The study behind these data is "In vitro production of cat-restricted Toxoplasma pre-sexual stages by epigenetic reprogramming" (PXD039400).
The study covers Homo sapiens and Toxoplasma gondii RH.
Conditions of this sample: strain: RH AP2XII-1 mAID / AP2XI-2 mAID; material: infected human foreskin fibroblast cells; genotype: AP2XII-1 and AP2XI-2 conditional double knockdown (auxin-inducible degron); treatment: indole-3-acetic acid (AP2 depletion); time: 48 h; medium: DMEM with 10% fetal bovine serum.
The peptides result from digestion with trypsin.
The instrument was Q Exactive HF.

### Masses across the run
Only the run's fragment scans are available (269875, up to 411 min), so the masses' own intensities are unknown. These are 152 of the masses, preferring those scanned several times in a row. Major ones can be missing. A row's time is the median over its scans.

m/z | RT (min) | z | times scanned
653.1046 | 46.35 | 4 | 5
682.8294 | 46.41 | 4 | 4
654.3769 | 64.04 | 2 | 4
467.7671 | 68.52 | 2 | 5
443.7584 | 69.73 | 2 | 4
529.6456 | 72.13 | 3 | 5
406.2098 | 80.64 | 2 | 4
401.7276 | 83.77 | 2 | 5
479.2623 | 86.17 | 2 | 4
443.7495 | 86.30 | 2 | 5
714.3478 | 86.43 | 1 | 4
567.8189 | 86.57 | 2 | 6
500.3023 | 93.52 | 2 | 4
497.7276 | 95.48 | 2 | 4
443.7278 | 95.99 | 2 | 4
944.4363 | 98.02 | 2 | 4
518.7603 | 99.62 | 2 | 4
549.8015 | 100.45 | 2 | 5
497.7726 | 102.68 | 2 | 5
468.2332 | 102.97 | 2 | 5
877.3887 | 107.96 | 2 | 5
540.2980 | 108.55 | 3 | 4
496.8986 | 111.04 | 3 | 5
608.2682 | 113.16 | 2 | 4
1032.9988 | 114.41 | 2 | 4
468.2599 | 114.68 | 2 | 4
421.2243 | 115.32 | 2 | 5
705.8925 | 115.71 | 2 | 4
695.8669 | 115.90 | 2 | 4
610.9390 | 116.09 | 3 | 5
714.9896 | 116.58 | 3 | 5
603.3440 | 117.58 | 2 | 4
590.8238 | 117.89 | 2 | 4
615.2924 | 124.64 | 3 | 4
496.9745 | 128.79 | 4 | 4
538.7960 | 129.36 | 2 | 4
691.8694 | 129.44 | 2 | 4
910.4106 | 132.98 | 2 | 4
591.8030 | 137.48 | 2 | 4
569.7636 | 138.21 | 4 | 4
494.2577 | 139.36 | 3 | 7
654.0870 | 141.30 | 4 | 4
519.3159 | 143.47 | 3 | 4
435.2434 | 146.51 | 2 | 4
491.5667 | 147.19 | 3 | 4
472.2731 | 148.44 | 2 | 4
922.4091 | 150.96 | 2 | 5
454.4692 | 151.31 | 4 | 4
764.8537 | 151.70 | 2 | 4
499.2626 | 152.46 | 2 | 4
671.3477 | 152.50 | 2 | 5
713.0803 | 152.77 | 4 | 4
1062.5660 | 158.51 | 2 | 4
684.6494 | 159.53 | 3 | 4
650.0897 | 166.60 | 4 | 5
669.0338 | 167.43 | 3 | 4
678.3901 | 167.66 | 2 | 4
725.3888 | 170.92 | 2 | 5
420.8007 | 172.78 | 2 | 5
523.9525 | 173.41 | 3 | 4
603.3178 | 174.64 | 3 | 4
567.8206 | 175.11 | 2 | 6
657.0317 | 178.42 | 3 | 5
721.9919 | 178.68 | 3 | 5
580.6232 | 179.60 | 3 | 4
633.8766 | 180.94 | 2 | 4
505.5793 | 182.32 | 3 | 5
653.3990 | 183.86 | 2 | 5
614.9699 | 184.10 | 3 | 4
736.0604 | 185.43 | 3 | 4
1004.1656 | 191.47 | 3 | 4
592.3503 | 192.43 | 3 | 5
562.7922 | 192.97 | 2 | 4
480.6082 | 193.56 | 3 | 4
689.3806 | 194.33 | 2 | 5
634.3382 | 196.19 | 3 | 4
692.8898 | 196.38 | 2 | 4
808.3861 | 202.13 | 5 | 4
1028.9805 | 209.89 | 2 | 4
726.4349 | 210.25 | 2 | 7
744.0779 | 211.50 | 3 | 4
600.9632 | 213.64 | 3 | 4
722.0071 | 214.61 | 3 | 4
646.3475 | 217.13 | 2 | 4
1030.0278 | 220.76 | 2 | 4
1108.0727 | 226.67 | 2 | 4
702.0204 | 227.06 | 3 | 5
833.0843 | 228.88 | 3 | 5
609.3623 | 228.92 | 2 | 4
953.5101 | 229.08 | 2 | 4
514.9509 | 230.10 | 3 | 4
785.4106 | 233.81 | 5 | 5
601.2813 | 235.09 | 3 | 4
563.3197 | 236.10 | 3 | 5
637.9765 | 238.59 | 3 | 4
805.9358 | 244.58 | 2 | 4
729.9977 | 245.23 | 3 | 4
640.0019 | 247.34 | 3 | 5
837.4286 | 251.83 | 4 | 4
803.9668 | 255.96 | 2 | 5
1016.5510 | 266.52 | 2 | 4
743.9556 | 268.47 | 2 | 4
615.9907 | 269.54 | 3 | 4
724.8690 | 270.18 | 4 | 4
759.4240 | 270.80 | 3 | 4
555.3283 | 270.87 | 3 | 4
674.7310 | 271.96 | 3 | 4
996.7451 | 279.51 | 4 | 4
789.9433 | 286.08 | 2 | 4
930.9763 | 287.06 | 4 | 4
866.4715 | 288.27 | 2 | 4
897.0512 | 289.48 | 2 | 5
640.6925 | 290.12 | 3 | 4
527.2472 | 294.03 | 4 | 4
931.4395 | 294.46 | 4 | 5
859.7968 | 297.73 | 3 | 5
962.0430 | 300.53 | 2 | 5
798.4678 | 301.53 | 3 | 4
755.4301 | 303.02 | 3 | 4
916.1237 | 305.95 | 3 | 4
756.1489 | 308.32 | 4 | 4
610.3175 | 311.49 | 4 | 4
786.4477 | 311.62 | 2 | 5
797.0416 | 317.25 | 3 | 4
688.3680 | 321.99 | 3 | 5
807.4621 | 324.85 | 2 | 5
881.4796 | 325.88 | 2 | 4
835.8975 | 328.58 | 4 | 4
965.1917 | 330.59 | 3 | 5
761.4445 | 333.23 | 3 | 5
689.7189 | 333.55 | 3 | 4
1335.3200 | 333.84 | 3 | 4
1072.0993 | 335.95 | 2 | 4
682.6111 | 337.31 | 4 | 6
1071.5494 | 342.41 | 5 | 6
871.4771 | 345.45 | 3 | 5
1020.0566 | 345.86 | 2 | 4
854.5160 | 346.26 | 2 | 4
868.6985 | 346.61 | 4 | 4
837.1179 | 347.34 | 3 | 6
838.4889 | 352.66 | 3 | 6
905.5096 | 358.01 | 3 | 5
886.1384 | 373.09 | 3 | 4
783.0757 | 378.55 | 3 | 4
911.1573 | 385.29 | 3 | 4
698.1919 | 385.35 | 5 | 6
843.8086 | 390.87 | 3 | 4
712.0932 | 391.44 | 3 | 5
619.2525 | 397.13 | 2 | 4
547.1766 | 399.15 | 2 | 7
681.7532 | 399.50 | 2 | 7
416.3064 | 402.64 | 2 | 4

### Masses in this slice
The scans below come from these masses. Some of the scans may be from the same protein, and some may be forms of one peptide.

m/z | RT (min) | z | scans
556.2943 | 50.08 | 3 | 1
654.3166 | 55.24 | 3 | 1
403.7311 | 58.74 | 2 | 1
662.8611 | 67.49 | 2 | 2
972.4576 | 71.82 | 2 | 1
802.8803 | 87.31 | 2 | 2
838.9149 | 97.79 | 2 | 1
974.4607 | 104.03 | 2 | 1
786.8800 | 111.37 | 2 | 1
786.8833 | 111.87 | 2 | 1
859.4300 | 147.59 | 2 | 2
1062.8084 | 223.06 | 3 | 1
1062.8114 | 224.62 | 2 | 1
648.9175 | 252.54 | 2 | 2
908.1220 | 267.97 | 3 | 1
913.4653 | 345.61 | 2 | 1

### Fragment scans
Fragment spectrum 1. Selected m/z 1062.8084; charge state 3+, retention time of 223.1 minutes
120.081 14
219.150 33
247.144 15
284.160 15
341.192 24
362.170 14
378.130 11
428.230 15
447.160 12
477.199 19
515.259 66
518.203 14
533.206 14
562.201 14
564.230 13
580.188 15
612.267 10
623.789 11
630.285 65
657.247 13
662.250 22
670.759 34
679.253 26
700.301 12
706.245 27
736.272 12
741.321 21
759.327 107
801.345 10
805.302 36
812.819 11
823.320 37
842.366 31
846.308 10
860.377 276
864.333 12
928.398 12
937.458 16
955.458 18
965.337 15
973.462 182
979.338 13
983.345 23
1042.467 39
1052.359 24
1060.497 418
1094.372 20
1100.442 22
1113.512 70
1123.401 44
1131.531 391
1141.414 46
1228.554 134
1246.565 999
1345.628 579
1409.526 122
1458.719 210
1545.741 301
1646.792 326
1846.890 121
Assigned peaks: 341.192 y3 +HGK, 428.230 y4 +S, 515.259 y5 +S, 630.285 y6 +D, 759.327 y7 +E, 860.377 y8 +T, 973.462 y9 +L, 1060.497 y10 +S, 1131.531 y11 +A, 1246.565 y12 +D, 623.789 y12^2, 1345.628 y13 +V, 1458.719 y14 +L, 1545.741 y15 +S, 1646.792 y16 +T, 1846.890 y18 +SL, 247.144 b2 +VF, 362.170 b3 +D, 477.199 b4 +D, 564.230 b5 +S, 679.253 b6 +D, 736.272 b7 +G, 823.320 b8 +S, 983.345 b9 +C(cam), 1141.414 b11 +SA, 612.267 y6-H2O, 741.321 y7-H2O, 842.366 y8-H2O, 955.458 y9-H2O, 1042.467 y10-H2O, 1113.512 y11-H2O, 1228.554 y12-H2O, 805.302 b8-H2O, 965.337 b9-H2O, 1052.359 b10-H2O, 1123.401 b11-H2O, 1409.526 b14-H2O, 219.150 a2, 378.130 int FDD, 120.081 F immonium
Candidates, best first: {"VFDDSDGSC(cam)SAQASLTSLVDASLTEDSSHGK": "99%"}

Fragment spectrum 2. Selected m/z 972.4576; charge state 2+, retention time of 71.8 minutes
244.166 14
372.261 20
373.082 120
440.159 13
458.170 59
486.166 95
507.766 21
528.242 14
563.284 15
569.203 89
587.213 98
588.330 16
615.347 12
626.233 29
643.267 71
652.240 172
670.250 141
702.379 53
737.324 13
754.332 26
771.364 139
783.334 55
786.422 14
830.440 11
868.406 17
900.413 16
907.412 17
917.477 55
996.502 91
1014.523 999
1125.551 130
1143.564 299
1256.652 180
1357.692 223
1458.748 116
Assigned peaks: 244.166 y2 +PK, 372.261 y3 +K, 588.330 y5 +TD, 702.379 y6 +N, 830.440 y7 +Q, 917.477 y8 +S, 1014.523 y9 +P, 507.766 y9^2, 1143.564 y10 +E, 1256.652 y11 +L, 1357.692 y12 +T, 1458.748 y13 +T, 786.422 y14^2 +L, 373.082 b4, 486.166 b5 +L, 587.213 b6 +T, 1125.551 y10-H2O, 563.284 y10-H2O^2, 569.203 b6-H2O, 670.250 b7-H2O, 783.334 b8-H2O, 458.170 a5, 528.242 int PSQNT, 643.267 int PSQNTD
Candidates, best first: {"C(pyrocam)GDGLTTLEPSQNTDKPK": "70%"}

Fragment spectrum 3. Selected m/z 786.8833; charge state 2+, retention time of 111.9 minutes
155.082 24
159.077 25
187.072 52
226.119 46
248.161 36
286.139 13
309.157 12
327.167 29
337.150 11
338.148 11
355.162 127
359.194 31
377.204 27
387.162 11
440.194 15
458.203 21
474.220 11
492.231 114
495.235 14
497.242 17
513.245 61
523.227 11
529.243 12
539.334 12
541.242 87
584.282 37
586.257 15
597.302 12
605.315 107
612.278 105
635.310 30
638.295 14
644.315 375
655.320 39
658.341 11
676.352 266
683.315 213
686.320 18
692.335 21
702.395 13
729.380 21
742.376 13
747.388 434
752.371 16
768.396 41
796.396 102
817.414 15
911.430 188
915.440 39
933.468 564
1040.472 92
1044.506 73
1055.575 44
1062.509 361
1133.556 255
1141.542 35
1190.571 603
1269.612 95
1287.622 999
Assigned peaks: 248.161 y2 +TK, 377.204 y3 +E, 492.231 y4 +D, 605.315 y5 +I, 676.352 y6 +A, 747.388 y7 +A, 933.468 y8 +W, 1062.509 y9 +E, 1133.556 y10 +A, 1190.571 y11 +G, 1287.622 y12 +P, 644.315 y12^2, 187.072 b2 +DA, 286.139 b3 +V, 359.194 y3-H2O, 474.220 y4-H2O, 658.341 y6-H2O, 1044.506 y9-H2O, 1269.612 y12-H2O, 635.310 y12-H2O^2, 159.077 a2, 155.082 int PG, 226.119 int PGA, 355.162 int PGAE, 458.203 int AEWA, 541.242 int PGAEW, 612.278 int PGAEWA
Candidates, best first: {"DAVPGAEWAAIDETK": "99%"}

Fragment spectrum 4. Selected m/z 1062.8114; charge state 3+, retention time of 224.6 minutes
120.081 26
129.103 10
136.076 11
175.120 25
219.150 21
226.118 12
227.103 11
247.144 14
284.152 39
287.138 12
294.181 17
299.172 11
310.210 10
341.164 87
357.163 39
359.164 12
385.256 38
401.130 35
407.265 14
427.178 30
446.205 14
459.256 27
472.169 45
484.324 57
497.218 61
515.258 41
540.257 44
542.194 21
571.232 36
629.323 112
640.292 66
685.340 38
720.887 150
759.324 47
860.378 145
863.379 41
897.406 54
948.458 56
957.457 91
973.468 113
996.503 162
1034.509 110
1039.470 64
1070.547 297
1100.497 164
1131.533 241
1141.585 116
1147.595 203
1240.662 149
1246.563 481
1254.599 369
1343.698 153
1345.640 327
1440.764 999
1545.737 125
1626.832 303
The same precursor as scan 1, but 2 min later. The peaks in common include that scan's y5, y7, y8, y9, y11, y12, y13 and y15.
Assigned peaks: 515.258 y5, 759.324 y7 +ED, 860.378 y8 +T, 973.468 y9 +L, 1131.533 y11 +AS, 1246.563 y12 +D, 1345.640 y13 +V, 1545.737 y15 +SL, 1254.599 y25^2, 247.144 b2 +VF, 129.103 y1-H2O, 219.150 a2, 287.138 int SAQ, 120.081 F immonium
Candidates, best first: {"VFDDSDGSC(cam)SAQASLTSLVDASLTEDSSHGK": "90%"}

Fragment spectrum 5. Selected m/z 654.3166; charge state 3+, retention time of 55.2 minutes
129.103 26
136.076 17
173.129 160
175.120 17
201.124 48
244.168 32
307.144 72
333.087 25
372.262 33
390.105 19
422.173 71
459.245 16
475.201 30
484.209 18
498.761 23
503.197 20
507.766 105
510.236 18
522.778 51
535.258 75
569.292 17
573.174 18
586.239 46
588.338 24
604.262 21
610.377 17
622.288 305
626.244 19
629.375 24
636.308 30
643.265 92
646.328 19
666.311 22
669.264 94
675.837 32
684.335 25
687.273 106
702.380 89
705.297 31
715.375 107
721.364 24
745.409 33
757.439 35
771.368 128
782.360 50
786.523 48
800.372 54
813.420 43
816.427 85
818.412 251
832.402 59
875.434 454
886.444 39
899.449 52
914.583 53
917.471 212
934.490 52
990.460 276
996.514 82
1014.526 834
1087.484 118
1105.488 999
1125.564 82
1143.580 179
Assigned peaks: 244.168 y2 +PK, 372.262 y3 +K, 588.338 y5 +TD, 702.380 y6 +N, 917.471 y8 +SQ, 459.245 y8^2, 1014.526 y9 +P, 507.766 y9^2, 1143.580 y10 +E, 333.087 b3 +C(cam)GD, 390.105 b4 +G, 503.197 b5 +L, 705.297 b7 +TT, 129.103 y1-H2O, 813.420 y7-NH3, 899.449 y8-H2O, 996.514 y9-H2O, 498.761 y9-H2O^2, 1125.564 y10-H2O, 721.364 y13-NH3^2, 586.239 b6-H2O, 687.273 b7-H2O, 800.372 b8-H2O, 475.201 a5
Candidates, best first: {"C(cam)GDGLTTLEPSQNTDKPK": "99%"}

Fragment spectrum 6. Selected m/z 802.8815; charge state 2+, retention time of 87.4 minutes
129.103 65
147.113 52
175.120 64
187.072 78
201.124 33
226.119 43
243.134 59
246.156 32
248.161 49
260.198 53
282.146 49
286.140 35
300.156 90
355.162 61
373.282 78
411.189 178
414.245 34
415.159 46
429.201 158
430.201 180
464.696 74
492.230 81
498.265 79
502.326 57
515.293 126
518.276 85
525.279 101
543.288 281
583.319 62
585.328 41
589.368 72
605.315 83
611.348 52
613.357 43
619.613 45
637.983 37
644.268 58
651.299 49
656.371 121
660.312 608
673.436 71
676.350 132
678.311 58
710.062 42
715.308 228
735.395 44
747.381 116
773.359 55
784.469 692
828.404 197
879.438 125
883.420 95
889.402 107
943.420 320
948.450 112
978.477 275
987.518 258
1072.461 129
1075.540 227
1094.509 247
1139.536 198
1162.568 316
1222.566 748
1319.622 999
Compared with scan 3, the neutral mass is about 32.00 Da heavier. Shared peaks include that scan's b2, b3, y2, y4, y5, y6 and y7. Shifted by that mass, divided by the ion's charge: that scan's y9 to 1094.509, y11 to 1222.566, y12 to 1319.622, y12^2 to 660.312.
Assigned peaks: 147.113 y1 +K, 248.161 y2 +T, 492.230 y4 +DE, 605.315 y5 +I, 676.350 y6 +A, 747.381 y7 +A, 1094.509 y9 +EW(diox), 1222.566 y11 +GA, 1319.622 y12 +P, 660.312 y12^2, 187.072 b2 +DA, 286.140 b3 +V, 129.103 y1-H2O, 651.299 y12-H2O^2, 226.119 int PGA, 300.156 int AID, 355.162 int PGAE, 429.201 int AIDE, 644.268 int PGAEW(diox)A
Candidates, best first: {"DAVPGAEW(diox)AAIDETK": "90%"}

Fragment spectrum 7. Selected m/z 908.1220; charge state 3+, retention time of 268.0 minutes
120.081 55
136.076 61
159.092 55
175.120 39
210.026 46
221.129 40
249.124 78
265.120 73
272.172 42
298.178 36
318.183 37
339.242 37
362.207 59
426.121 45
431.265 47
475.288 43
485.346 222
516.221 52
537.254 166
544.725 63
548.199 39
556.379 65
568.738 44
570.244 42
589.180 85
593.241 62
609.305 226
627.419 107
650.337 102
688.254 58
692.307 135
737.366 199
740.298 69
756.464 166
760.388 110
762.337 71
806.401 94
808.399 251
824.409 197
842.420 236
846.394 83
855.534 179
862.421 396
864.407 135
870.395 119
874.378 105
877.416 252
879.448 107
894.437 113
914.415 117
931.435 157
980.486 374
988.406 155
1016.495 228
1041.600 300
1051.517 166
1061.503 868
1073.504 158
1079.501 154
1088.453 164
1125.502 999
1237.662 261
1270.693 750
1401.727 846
Assigned peaks: none
Candidates, best first: no peptide assigned

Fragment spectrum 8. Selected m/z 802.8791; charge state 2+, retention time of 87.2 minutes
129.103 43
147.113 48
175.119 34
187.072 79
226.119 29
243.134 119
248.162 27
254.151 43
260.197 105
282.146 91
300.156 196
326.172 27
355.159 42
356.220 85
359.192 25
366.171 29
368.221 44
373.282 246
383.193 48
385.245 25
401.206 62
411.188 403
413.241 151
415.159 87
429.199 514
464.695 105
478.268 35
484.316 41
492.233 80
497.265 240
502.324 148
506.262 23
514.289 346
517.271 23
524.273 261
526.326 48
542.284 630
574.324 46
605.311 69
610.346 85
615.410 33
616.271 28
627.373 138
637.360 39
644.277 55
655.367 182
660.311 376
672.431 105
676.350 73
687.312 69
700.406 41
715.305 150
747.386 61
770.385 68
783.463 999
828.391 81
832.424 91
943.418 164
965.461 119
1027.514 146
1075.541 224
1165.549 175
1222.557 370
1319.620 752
Same precursor as scan 6 and at about the same time. Shared peaks include that scan's y2, y4, y5, y6, y7, y11, y12 and y12^2.
Assigned peaks: 147.113 y1 +K, 248.162 y2 +T, 492.233 y4 +DE, 605.311 y5 +I, 676.350 y6 +A, 747.386 y7 +A, 965.461 y8 +W(diox), 1165.549 y10 +AE, 1222.557 y11 +G, 1319.620 y12 +P, 660.311 y12^2, 187.072 b2 +DA, 383.193 b4 +VP, 129.103 y1-H2O, 359.192 y3-H2O, 226.119 int PGA, 254.151 int VPG, 300.156 int AID, 355.159 int PGAE, 429.199 int AIDE
Candidates, best first: {"DAVPGAEW(diox)AAIDETK": "90%"}

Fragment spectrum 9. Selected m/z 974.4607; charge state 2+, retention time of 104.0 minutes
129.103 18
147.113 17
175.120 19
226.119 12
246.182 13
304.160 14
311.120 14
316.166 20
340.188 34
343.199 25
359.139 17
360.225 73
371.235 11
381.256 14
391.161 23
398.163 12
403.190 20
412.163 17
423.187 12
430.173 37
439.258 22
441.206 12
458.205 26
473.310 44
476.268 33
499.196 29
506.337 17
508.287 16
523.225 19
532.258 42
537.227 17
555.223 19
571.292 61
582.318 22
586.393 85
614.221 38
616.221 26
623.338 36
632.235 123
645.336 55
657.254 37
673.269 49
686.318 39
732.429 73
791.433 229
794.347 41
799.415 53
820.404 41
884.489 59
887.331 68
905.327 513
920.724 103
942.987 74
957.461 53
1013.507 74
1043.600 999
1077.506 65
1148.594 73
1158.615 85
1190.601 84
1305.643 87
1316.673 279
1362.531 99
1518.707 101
Assigned peaks: 147.113 y1 +K, 246.182 y2 +V, 360.225 y3 +N, 473.310 y4 +I, 586.393 y5 +L, 1043.600 y9, 1158.615 y10 +D, 1316.673 y12 +SA, 430.173 b4, 632.235 b6 +SD, 905.327 b9 +SAD, 1362.531 b13, 129.103 y1-H2O, 343.199 y3-NH3, 571.292 y10-NH3^2, 311.120 b3-H2O, 412.163 b4-H2O, 499.196 b5-H2O, 614.221 b6-H2O, 887.331 b9-H2O, 359.139 int PC(cam)T, 458.205 int PC(cam)TV
Candidates, best first: {"C(pyrocam)KGTSDSADPC(cam)TVLINVK": "70%"}

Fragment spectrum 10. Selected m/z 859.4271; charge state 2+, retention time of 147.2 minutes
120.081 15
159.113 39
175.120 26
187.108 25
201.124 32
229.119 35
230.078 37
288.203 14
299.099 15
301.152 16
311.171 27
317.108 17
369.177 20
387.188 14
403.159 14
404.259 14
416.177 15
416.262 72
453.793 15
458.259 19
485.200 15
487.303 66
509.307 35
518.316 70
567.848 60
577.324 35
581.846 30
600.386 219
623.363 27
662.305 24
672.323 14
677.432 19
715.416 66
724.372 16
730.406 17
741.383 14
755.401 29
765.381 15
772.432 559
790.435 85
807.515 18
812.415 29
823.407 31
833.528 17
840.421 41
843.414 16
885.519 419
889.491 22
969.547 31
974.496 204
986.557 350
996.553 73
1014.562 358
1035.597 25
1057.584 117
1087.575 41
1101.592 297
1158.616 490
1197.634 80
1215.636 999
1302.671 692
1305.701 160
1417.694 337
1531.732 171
Assigned peaks: 175.120 y1 +R, 288.203 y2 +L, 416.262 y4 +GA, 487.303 y5 +A, 600.386 y6 +L, 715.416 y7 +D, 772.432 y8 +G, 885.519 y9 +L, 1014.562 y10 +E, 1101.592 y11 +S, 1158.616 y12 +G, 1215.636 y13 +G, 1302.671 y14 +S, 1417.694 y15 +D, 1531.732 y16 +N, 187.108 b2 +SV, 301.152 b3 +N, 416.177 b4 +D, 755.401 y8-NH3, 996.553 y10-H2O, 1197.634 y13-H2O, 485.200 b5-H2O, 159.113 a2, 201.124 int DL-CO, 229.119 int DL, 230.078 int ND, 299.099 int NDS-H2O, 317.108 int NDS, 387.188 int GSEL
Candidates, best first: {"SVNDSGGSELGDLAGALR": "99%"}

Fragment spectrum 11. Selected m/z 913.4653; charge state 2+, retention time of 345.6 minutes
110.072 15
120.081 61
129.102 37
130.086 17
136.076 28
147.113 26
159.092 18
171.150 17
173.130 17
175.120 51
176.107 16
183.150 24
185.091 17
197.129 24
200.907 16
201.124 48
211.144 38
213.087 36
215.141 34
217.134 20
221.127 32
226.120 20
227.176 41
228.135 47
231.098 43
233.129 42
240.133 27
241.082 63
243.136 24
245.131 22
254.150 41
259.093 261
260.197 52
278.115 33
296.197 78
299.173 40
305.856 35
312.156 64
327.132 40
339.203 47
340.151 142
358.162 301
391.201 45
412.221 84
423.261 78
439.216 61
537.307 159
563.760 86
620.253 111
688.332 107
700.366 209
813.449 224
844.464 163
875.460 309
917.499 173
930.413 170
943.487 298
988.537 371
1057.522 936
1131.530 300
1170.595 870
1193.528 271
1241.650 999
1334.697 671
Assigned peaks: 147.113 y1 +K, 260.197 y2 +I, 423.261 y3 +Y, 537.307 y4 +N, 700.366 y5 +Y, 813.449 y6 +L, 1057.522 y8 +ED, 1170.595 y9 +I, 1241.650 y10 +A, 259.093 b2 +EE, 358.162 b3 +V, 129.102 y1-H2O, 130.086 y1-NH3, 241.082 b2-H2O, 340.151 b3-H2O, 439.216 b4-H2O, 231.098 a2, 215.141 int IE-CO, 228.135 int VQ, 243.136 int IE, 278.115 int YN, 299.173 int VQA, 391.201 int LYN, 136.076 Y immonium
Candidates, best first: {"EEVVQAIEDLYNYIK": "99%"}

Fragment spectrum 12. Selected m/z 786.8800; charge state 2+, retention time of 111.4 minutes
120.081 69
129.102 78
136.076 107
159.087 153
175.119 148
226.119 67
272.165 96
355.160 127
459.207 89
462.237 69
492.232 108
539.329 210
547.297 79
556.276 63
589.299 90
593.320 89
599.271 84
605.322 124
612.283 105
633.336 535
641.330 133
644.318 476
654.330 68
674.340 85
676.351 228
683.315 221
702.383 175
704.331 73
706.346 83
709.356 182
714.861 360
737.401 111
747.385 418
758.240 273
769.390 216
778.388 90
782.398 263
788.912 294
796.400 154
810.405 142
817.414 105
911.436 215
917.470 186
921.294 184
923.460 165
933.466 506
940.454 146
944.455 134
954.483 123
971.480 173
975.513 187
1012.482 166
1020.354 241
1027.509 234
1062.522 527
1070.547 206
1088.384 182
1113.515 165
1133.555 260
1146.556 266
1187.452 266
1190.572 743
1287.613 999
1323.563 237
Same precursor as scan 3. The peaks in common include that scan's y6, y7, y8, y9, y10, y11, y12 and y12^2.
Assigned peaks: 492.232 y4, 605.322 y5 +I, 676.351 y6 +A, 747.385 y7 +A, 933.466 y8 +W, 1062.522 y9 +E, 1133.555 y10 +A, 1190.572 y11 +G, 1287.613 y12 +P, 644.318 y12^2, 129.102 y1-H2O, 226.119 int PGA, 355.160 int PGAE, 459.207 int IDET, 612.283 int PGAEWA
Candidates, best first: {"DAVPGAEWAAIDETK": "99%"}

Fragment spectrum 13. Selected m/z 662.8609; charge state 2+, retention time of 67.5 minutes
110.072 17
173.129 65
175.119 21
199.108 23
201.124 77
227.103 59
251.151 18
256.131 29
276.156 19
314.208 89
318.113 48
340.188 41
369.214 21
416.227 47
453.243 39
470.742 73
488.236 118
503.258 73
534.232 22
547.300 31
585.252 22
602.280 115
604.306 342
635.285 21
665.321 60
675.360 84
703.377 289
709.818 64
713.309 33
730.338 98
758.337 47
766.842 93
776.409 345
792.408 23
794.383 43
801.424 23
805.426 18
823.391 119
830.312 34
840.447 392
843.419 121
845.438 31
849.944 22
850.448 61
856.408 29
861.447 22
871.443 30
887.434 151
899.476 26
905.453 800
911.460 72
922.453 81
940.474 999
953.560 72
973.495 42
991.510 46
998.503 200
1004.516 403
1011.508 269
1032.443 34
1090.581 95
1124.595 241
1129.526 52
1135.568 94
Assigned peaks: 276.156 y2 +EK, 488.236 y4 +PD, 602.280 y5 +N, 730.338 y6 +Q, 843.419 y7 +L, 940.474 y8 +P, 470.742 y8^2, 1011.508 y9 +A, 1124.595 y10 +L, 201.124 b2 +TV, 314.208 b3 +L, 585.252 y5-NH3, 713.309 y6-NH3, 173.129 a2, 453.243 int PLQN
Candidates, best first: {"TVLAPLQNPDEK": "99%"}

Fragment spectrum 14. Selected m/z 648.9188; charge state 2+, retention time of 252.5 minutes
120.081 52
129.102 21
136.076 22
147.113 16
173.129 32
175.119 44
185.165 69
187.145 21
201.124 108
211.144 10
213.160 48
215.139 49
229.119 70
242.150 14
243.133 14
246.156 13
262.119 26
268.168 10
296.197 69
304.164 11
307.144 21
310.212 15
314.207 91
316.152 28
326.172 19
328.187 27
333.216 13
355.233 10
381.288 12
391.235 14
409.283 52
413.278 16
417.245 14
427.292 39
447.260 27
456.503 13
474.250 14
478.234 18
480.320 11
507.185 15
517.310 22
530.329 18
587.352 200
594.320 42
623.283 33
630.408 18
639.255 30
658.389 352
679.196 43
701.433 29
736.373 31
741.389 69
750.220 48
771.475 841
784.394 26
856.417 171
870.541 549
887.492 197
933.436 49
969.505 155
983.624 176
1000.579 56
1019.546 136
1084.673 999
Assigned peaks: 175.119 y1 +R, 304.164 y2 +E, 417.245 y3 +I, 530.329 y4 +I, 587.352 y5 +G, 658.389 y6 +A, 771.475 y7 +I, 870.541 y8 +V, 983.624 y9 +L, 1084.673 y10 +T, 213.160 b2 +VI, 314.207 b3 +T, 427.292 b4 +L, 296.197 b3-H2O, 409.283 b4-H2O, 185.165 a2, 187.145 int IT-CO, 215.139 int IT, 242.150 int IAG, 243.133 int IE, 355.233 int IAGI
Candidates, best first: {"VITLVIAGIIER": "99%"}

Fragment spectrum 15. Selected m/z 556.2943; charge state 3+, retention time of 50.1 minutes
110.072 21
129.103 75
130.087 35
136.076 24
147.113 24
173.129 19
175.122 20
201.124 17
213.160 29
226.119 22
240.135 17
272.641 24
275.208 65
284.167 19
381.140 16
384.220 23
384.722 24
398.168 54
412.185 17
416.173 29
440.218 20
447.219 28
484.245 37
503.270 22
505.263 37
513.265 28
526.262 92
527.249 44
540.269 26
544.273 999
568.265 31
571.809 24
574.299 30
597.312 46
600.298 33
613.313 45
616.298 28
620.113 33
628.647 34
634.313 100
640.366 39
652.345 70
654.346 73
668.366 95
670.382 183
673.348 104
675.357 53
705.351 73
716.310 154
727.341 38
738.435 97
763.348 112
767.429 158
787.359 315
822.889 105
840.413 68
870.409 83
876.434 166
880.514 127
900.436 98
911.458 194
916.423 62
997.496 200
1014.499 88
Assigned peaks: 147.113 y1 +K, 447.219 y4 +GNE, 544.273 y5 +P, 272.641 y5^2, 787.359 y8 +AGD, 900.436 y9 +L, 997.496 y10 +P, 213.160 b2 +IV, 670.382 b6, 767.429 b7 +P, 384.220 b7^2, 880.514 b8 +L, 129.103 y1-H2O, 130.087 y1-NH3, 526.262 y5-H2O, 527.249 y5-NH3, 398.168 int PGNE, 484.245 int KEEP
Candidates, best first: {"IVAKEEPLAGDPGNEK": "99%"}

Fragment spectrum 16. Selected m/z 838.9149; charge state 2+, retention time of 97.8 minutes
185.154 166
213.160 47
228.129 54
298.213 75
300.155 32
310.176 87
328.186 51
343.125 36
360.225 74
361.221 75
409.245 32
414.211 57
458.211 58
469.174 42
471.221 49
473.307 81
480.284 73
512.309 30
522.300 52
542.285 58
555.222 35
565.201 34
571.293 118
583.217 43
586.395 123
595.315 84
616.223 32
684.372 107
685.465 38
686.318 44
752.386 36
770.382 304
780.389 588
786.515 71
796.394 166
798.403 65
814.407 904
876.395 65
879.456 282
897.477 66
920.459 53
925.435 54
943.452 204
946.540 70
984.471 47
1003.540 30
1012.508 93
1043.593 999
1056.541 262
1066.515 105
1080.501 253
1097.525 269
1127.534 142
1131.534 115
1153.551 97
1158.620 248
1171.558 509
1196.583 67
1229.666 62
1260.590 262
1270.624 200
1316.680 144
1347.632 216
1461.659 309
Assigned peaks: 360.225 y3 +NVK, 473.307 y4 +I, 586.395 y5 +L, 685.465 y6 +V, 786.515 y7 +T, 946.540 y8 +C(cam), 1043.593 y9 +P, 522.300 y9^2, 1158.620 y10 +D, 1229.666 y11 +A, 1316.680 y12 +S, 571.293 y10-NH3^2, 343.125 b4-H2O, 616.223 b7-H2O, 458.211 int PC(cam)TV, 684.372 int PC(cam)TVLI
Candidates, best first: {"GTSDSADPC(cam)TVLINVK": "99%"}

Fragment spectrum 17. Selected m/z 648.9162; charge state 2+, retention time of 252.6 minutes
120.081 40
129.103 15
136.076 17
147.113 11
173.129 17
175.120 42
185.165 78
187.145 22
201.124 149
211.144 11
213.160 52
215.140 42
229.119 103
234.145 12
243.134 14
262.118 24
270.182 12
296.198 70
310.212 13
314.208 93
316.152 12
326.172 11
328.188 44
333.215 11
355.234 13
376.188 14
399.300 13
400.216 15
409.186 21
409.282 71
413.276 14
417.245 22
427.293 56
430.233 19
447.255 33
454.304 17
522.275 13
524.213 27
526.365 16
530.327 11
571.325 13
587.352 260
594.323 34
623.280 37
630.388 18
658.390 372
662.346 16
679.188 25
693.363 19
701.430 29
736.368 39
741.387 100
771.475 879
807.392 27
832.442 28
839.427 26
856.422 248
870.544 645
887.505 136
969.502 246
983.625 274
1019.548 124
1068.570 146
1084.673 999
Same precursor as scan 14 and at about the same time. Shared peaks include that scan's y3, y4, y5, y6, y7, y8, y9 and y10.
Assigned peaks: 175.120 y1 +R, 417.245 y3 +IE, 530.327 y4 +I, 587.352 y5 +G, 658.390 y6 +A, 771.475 y7 +I, 870.544 y8 +V, 983.625 y9 +L, 1084.673 y10 +T, 213.160 b2 +VI, 314.208 b3 +T, 427.293 b4 +L, 526.365 b5 +V, 400.216 y3-NH3, 296.198 b3-H2O, 409.282 b4-H2O, 185.165 a2, 399.300 a4, 187.145 int IT-CO, 215.140 int IT, 243.134 int IE, 355.234 int IAGI
Candidates, best first: {"VITLVIAGIIER": "99%"}

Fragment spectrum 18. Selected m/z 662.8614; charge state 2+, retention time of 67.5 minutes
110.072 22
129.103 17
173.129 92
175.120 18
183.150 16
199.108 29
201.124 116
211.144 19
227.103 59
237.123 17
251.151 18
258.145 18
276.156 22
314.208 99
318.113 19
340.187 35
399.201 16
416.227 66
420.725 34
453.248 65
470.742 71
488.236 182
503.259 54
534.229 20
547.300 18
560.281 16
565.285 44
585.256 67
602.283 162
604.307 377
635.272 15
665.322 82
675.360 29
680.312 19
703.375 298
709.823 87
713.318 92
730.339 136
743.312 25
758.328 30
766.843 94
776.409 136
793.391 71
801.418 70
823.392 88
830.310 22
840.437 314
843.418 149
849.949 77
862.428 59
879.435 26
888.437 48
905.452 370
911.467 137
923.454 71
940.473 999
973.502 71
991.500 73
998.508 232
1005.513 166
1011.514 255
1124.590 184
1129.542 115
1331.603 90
The same precursor as scan 13 and at about the same time. Shared peaks include scan 13's y4, y5, y6, y7, y8, y8^2, y9 and y10.
Assigned peaks: 276.156 y2 +EK, 488.236 y4 +PD, 602.283 y5 +N, 730.339 y6 +Q, 843.418 y7 +L, 940.473 y8 +P, 470.742 y8^2, 1011.514 y9 +A, 1124.590 y10 +L, 201.124 b2 +TV, 314.208 b3 +L, 129.103 y1-H2O, 258.145 y2-H2O, 585.256 y5-NH3, 713.318 y6-NH3, 923.454 y8-NH3, 173.129 a2, 183.150 int PL-CO, 211.144 int PL, 453.248 int PLQN, 665.322 int PLQNPD
Candidates, best first: {"TVLAPLQNPDEK": "99%"}

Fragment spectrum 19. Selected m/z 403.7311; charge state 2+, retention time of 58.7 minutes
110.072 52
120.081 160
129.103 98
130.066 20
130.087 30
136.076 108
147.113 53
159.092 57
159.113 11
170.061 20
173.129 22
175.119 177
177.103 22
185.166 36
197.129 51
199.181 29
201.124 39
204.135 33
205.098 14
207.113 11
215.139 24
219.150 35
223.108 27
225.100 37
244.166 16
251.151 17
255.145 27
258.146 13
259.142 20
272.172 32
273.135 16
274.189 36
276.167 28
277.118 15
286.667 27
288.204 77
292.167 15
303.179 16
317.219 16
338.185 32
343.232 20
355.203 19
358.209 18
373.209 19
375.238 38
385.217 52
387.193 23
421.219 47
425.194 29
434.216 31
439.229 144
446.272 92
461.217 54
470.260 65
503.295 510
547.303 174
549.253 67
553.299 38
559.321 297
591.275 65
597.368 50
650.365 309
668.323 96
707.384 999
Assigned peaks: 175.119 y1 +R, 288.204 y2 +I, 375.238 y3 +S, 446.272 y4 +A, 503.295 y5 +G, 650.365 y6 +F, 707.384 y7 +G, 358.209 y3-NH3, 129.103 a2, 173.129 int SI-CO, 177.103 int GF-CO, 201.124 int SI, 205.098 int GF, 120.081 F immonium
Candidates, best first: {"VGFGASIR": "99%"}

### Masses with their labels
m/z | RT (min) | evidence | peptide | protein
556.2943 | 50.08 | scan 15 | IVAKEEPLAGDPGNEK | SAG-related sequence SRS59K (V4Z2X6)
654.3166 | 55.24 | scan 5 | C(cam)GDGLTTLEPSQNTDKPK | SAG-related sequence SRS59K (V4Z2X6)
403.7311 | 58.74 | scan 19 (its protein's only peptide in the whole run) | VGFGASIR | Rhoptry protein (A0A125YXY8) (rests on one peptide)
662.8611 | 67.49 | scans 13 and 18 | TVLAPLQNPDEK | SAG-related sequence SRS59K (V4Z2X6)
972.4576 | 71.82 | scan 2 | C(pyrocam)GDGLTTLEPSQNTDKPK (uncertain) | SAG-related sequence SRS59K (V4Z2X6), if the peptide is right
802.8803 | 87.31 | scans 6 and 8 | DAVPGAEW(diox)AAIDETK | SAG-related sequence SRS59K (V4Z2X6)
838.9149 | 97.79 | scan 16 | GTSDSADPC(cam)TVLINVK | SAG-related sequence SRS59K (V4Z2X6)
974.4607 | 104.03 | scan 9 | C(pyrocam)KGTSDSADPC(cam)TVLINVK (uncertain) | SAG-related sequence SRS59K (V4Z2X6), if the peptide is right
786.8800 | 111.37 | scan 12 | DAVPGAEWAAIDETK | SAG-related sequence SRS59K (V4Z2X6)
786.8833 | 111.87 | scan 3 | DAVPGAEWAAIDETK | SAG-related sequence SRS59K (V4Z2X6)
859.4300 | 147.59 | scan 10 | SVNDSGGSELGDLAGALR | SAG-related sequence SRS59K (V4Z2X6)
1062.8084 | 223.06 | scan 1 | VFDDSDGSC(cam)SAQASLTSLVDASLTEDSSHGK | SAG-related sequence SRS59K (V4Z2X6)
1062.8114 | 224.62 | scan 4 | VFDDSDGSC(cam)SAQASLTSLVDASLTEDSSHGK | SAG-related sequence SRS59K (V4Z2X6)
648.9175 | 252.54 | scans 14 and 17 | VITLVIAGIIER | SAG-related sequence SRS59K (V4Z2X6)
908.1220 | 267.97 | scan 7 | unknown | -
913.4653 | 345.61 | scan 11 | EEVVQAIEDLYNYIK | SAG-related sequence SRS59K (V4Z2X6)

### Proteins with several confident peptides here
- Scans 1, 3, 4, 5, 6, 8, 10, 11, 12, 13, 14, 15, 16, 17 and 18: 9 peptides of SAG-related sequence SRS59K (BN1205_000377, V4Z2X6, Toxoplasma gondii). These scans cover residues 30-47, 89-100, 115-129, 193-204, 230-244, 302-317, 341-358, 410-425 and 477-507 of its 575 residues. Scans 2 and 9 may belong here too.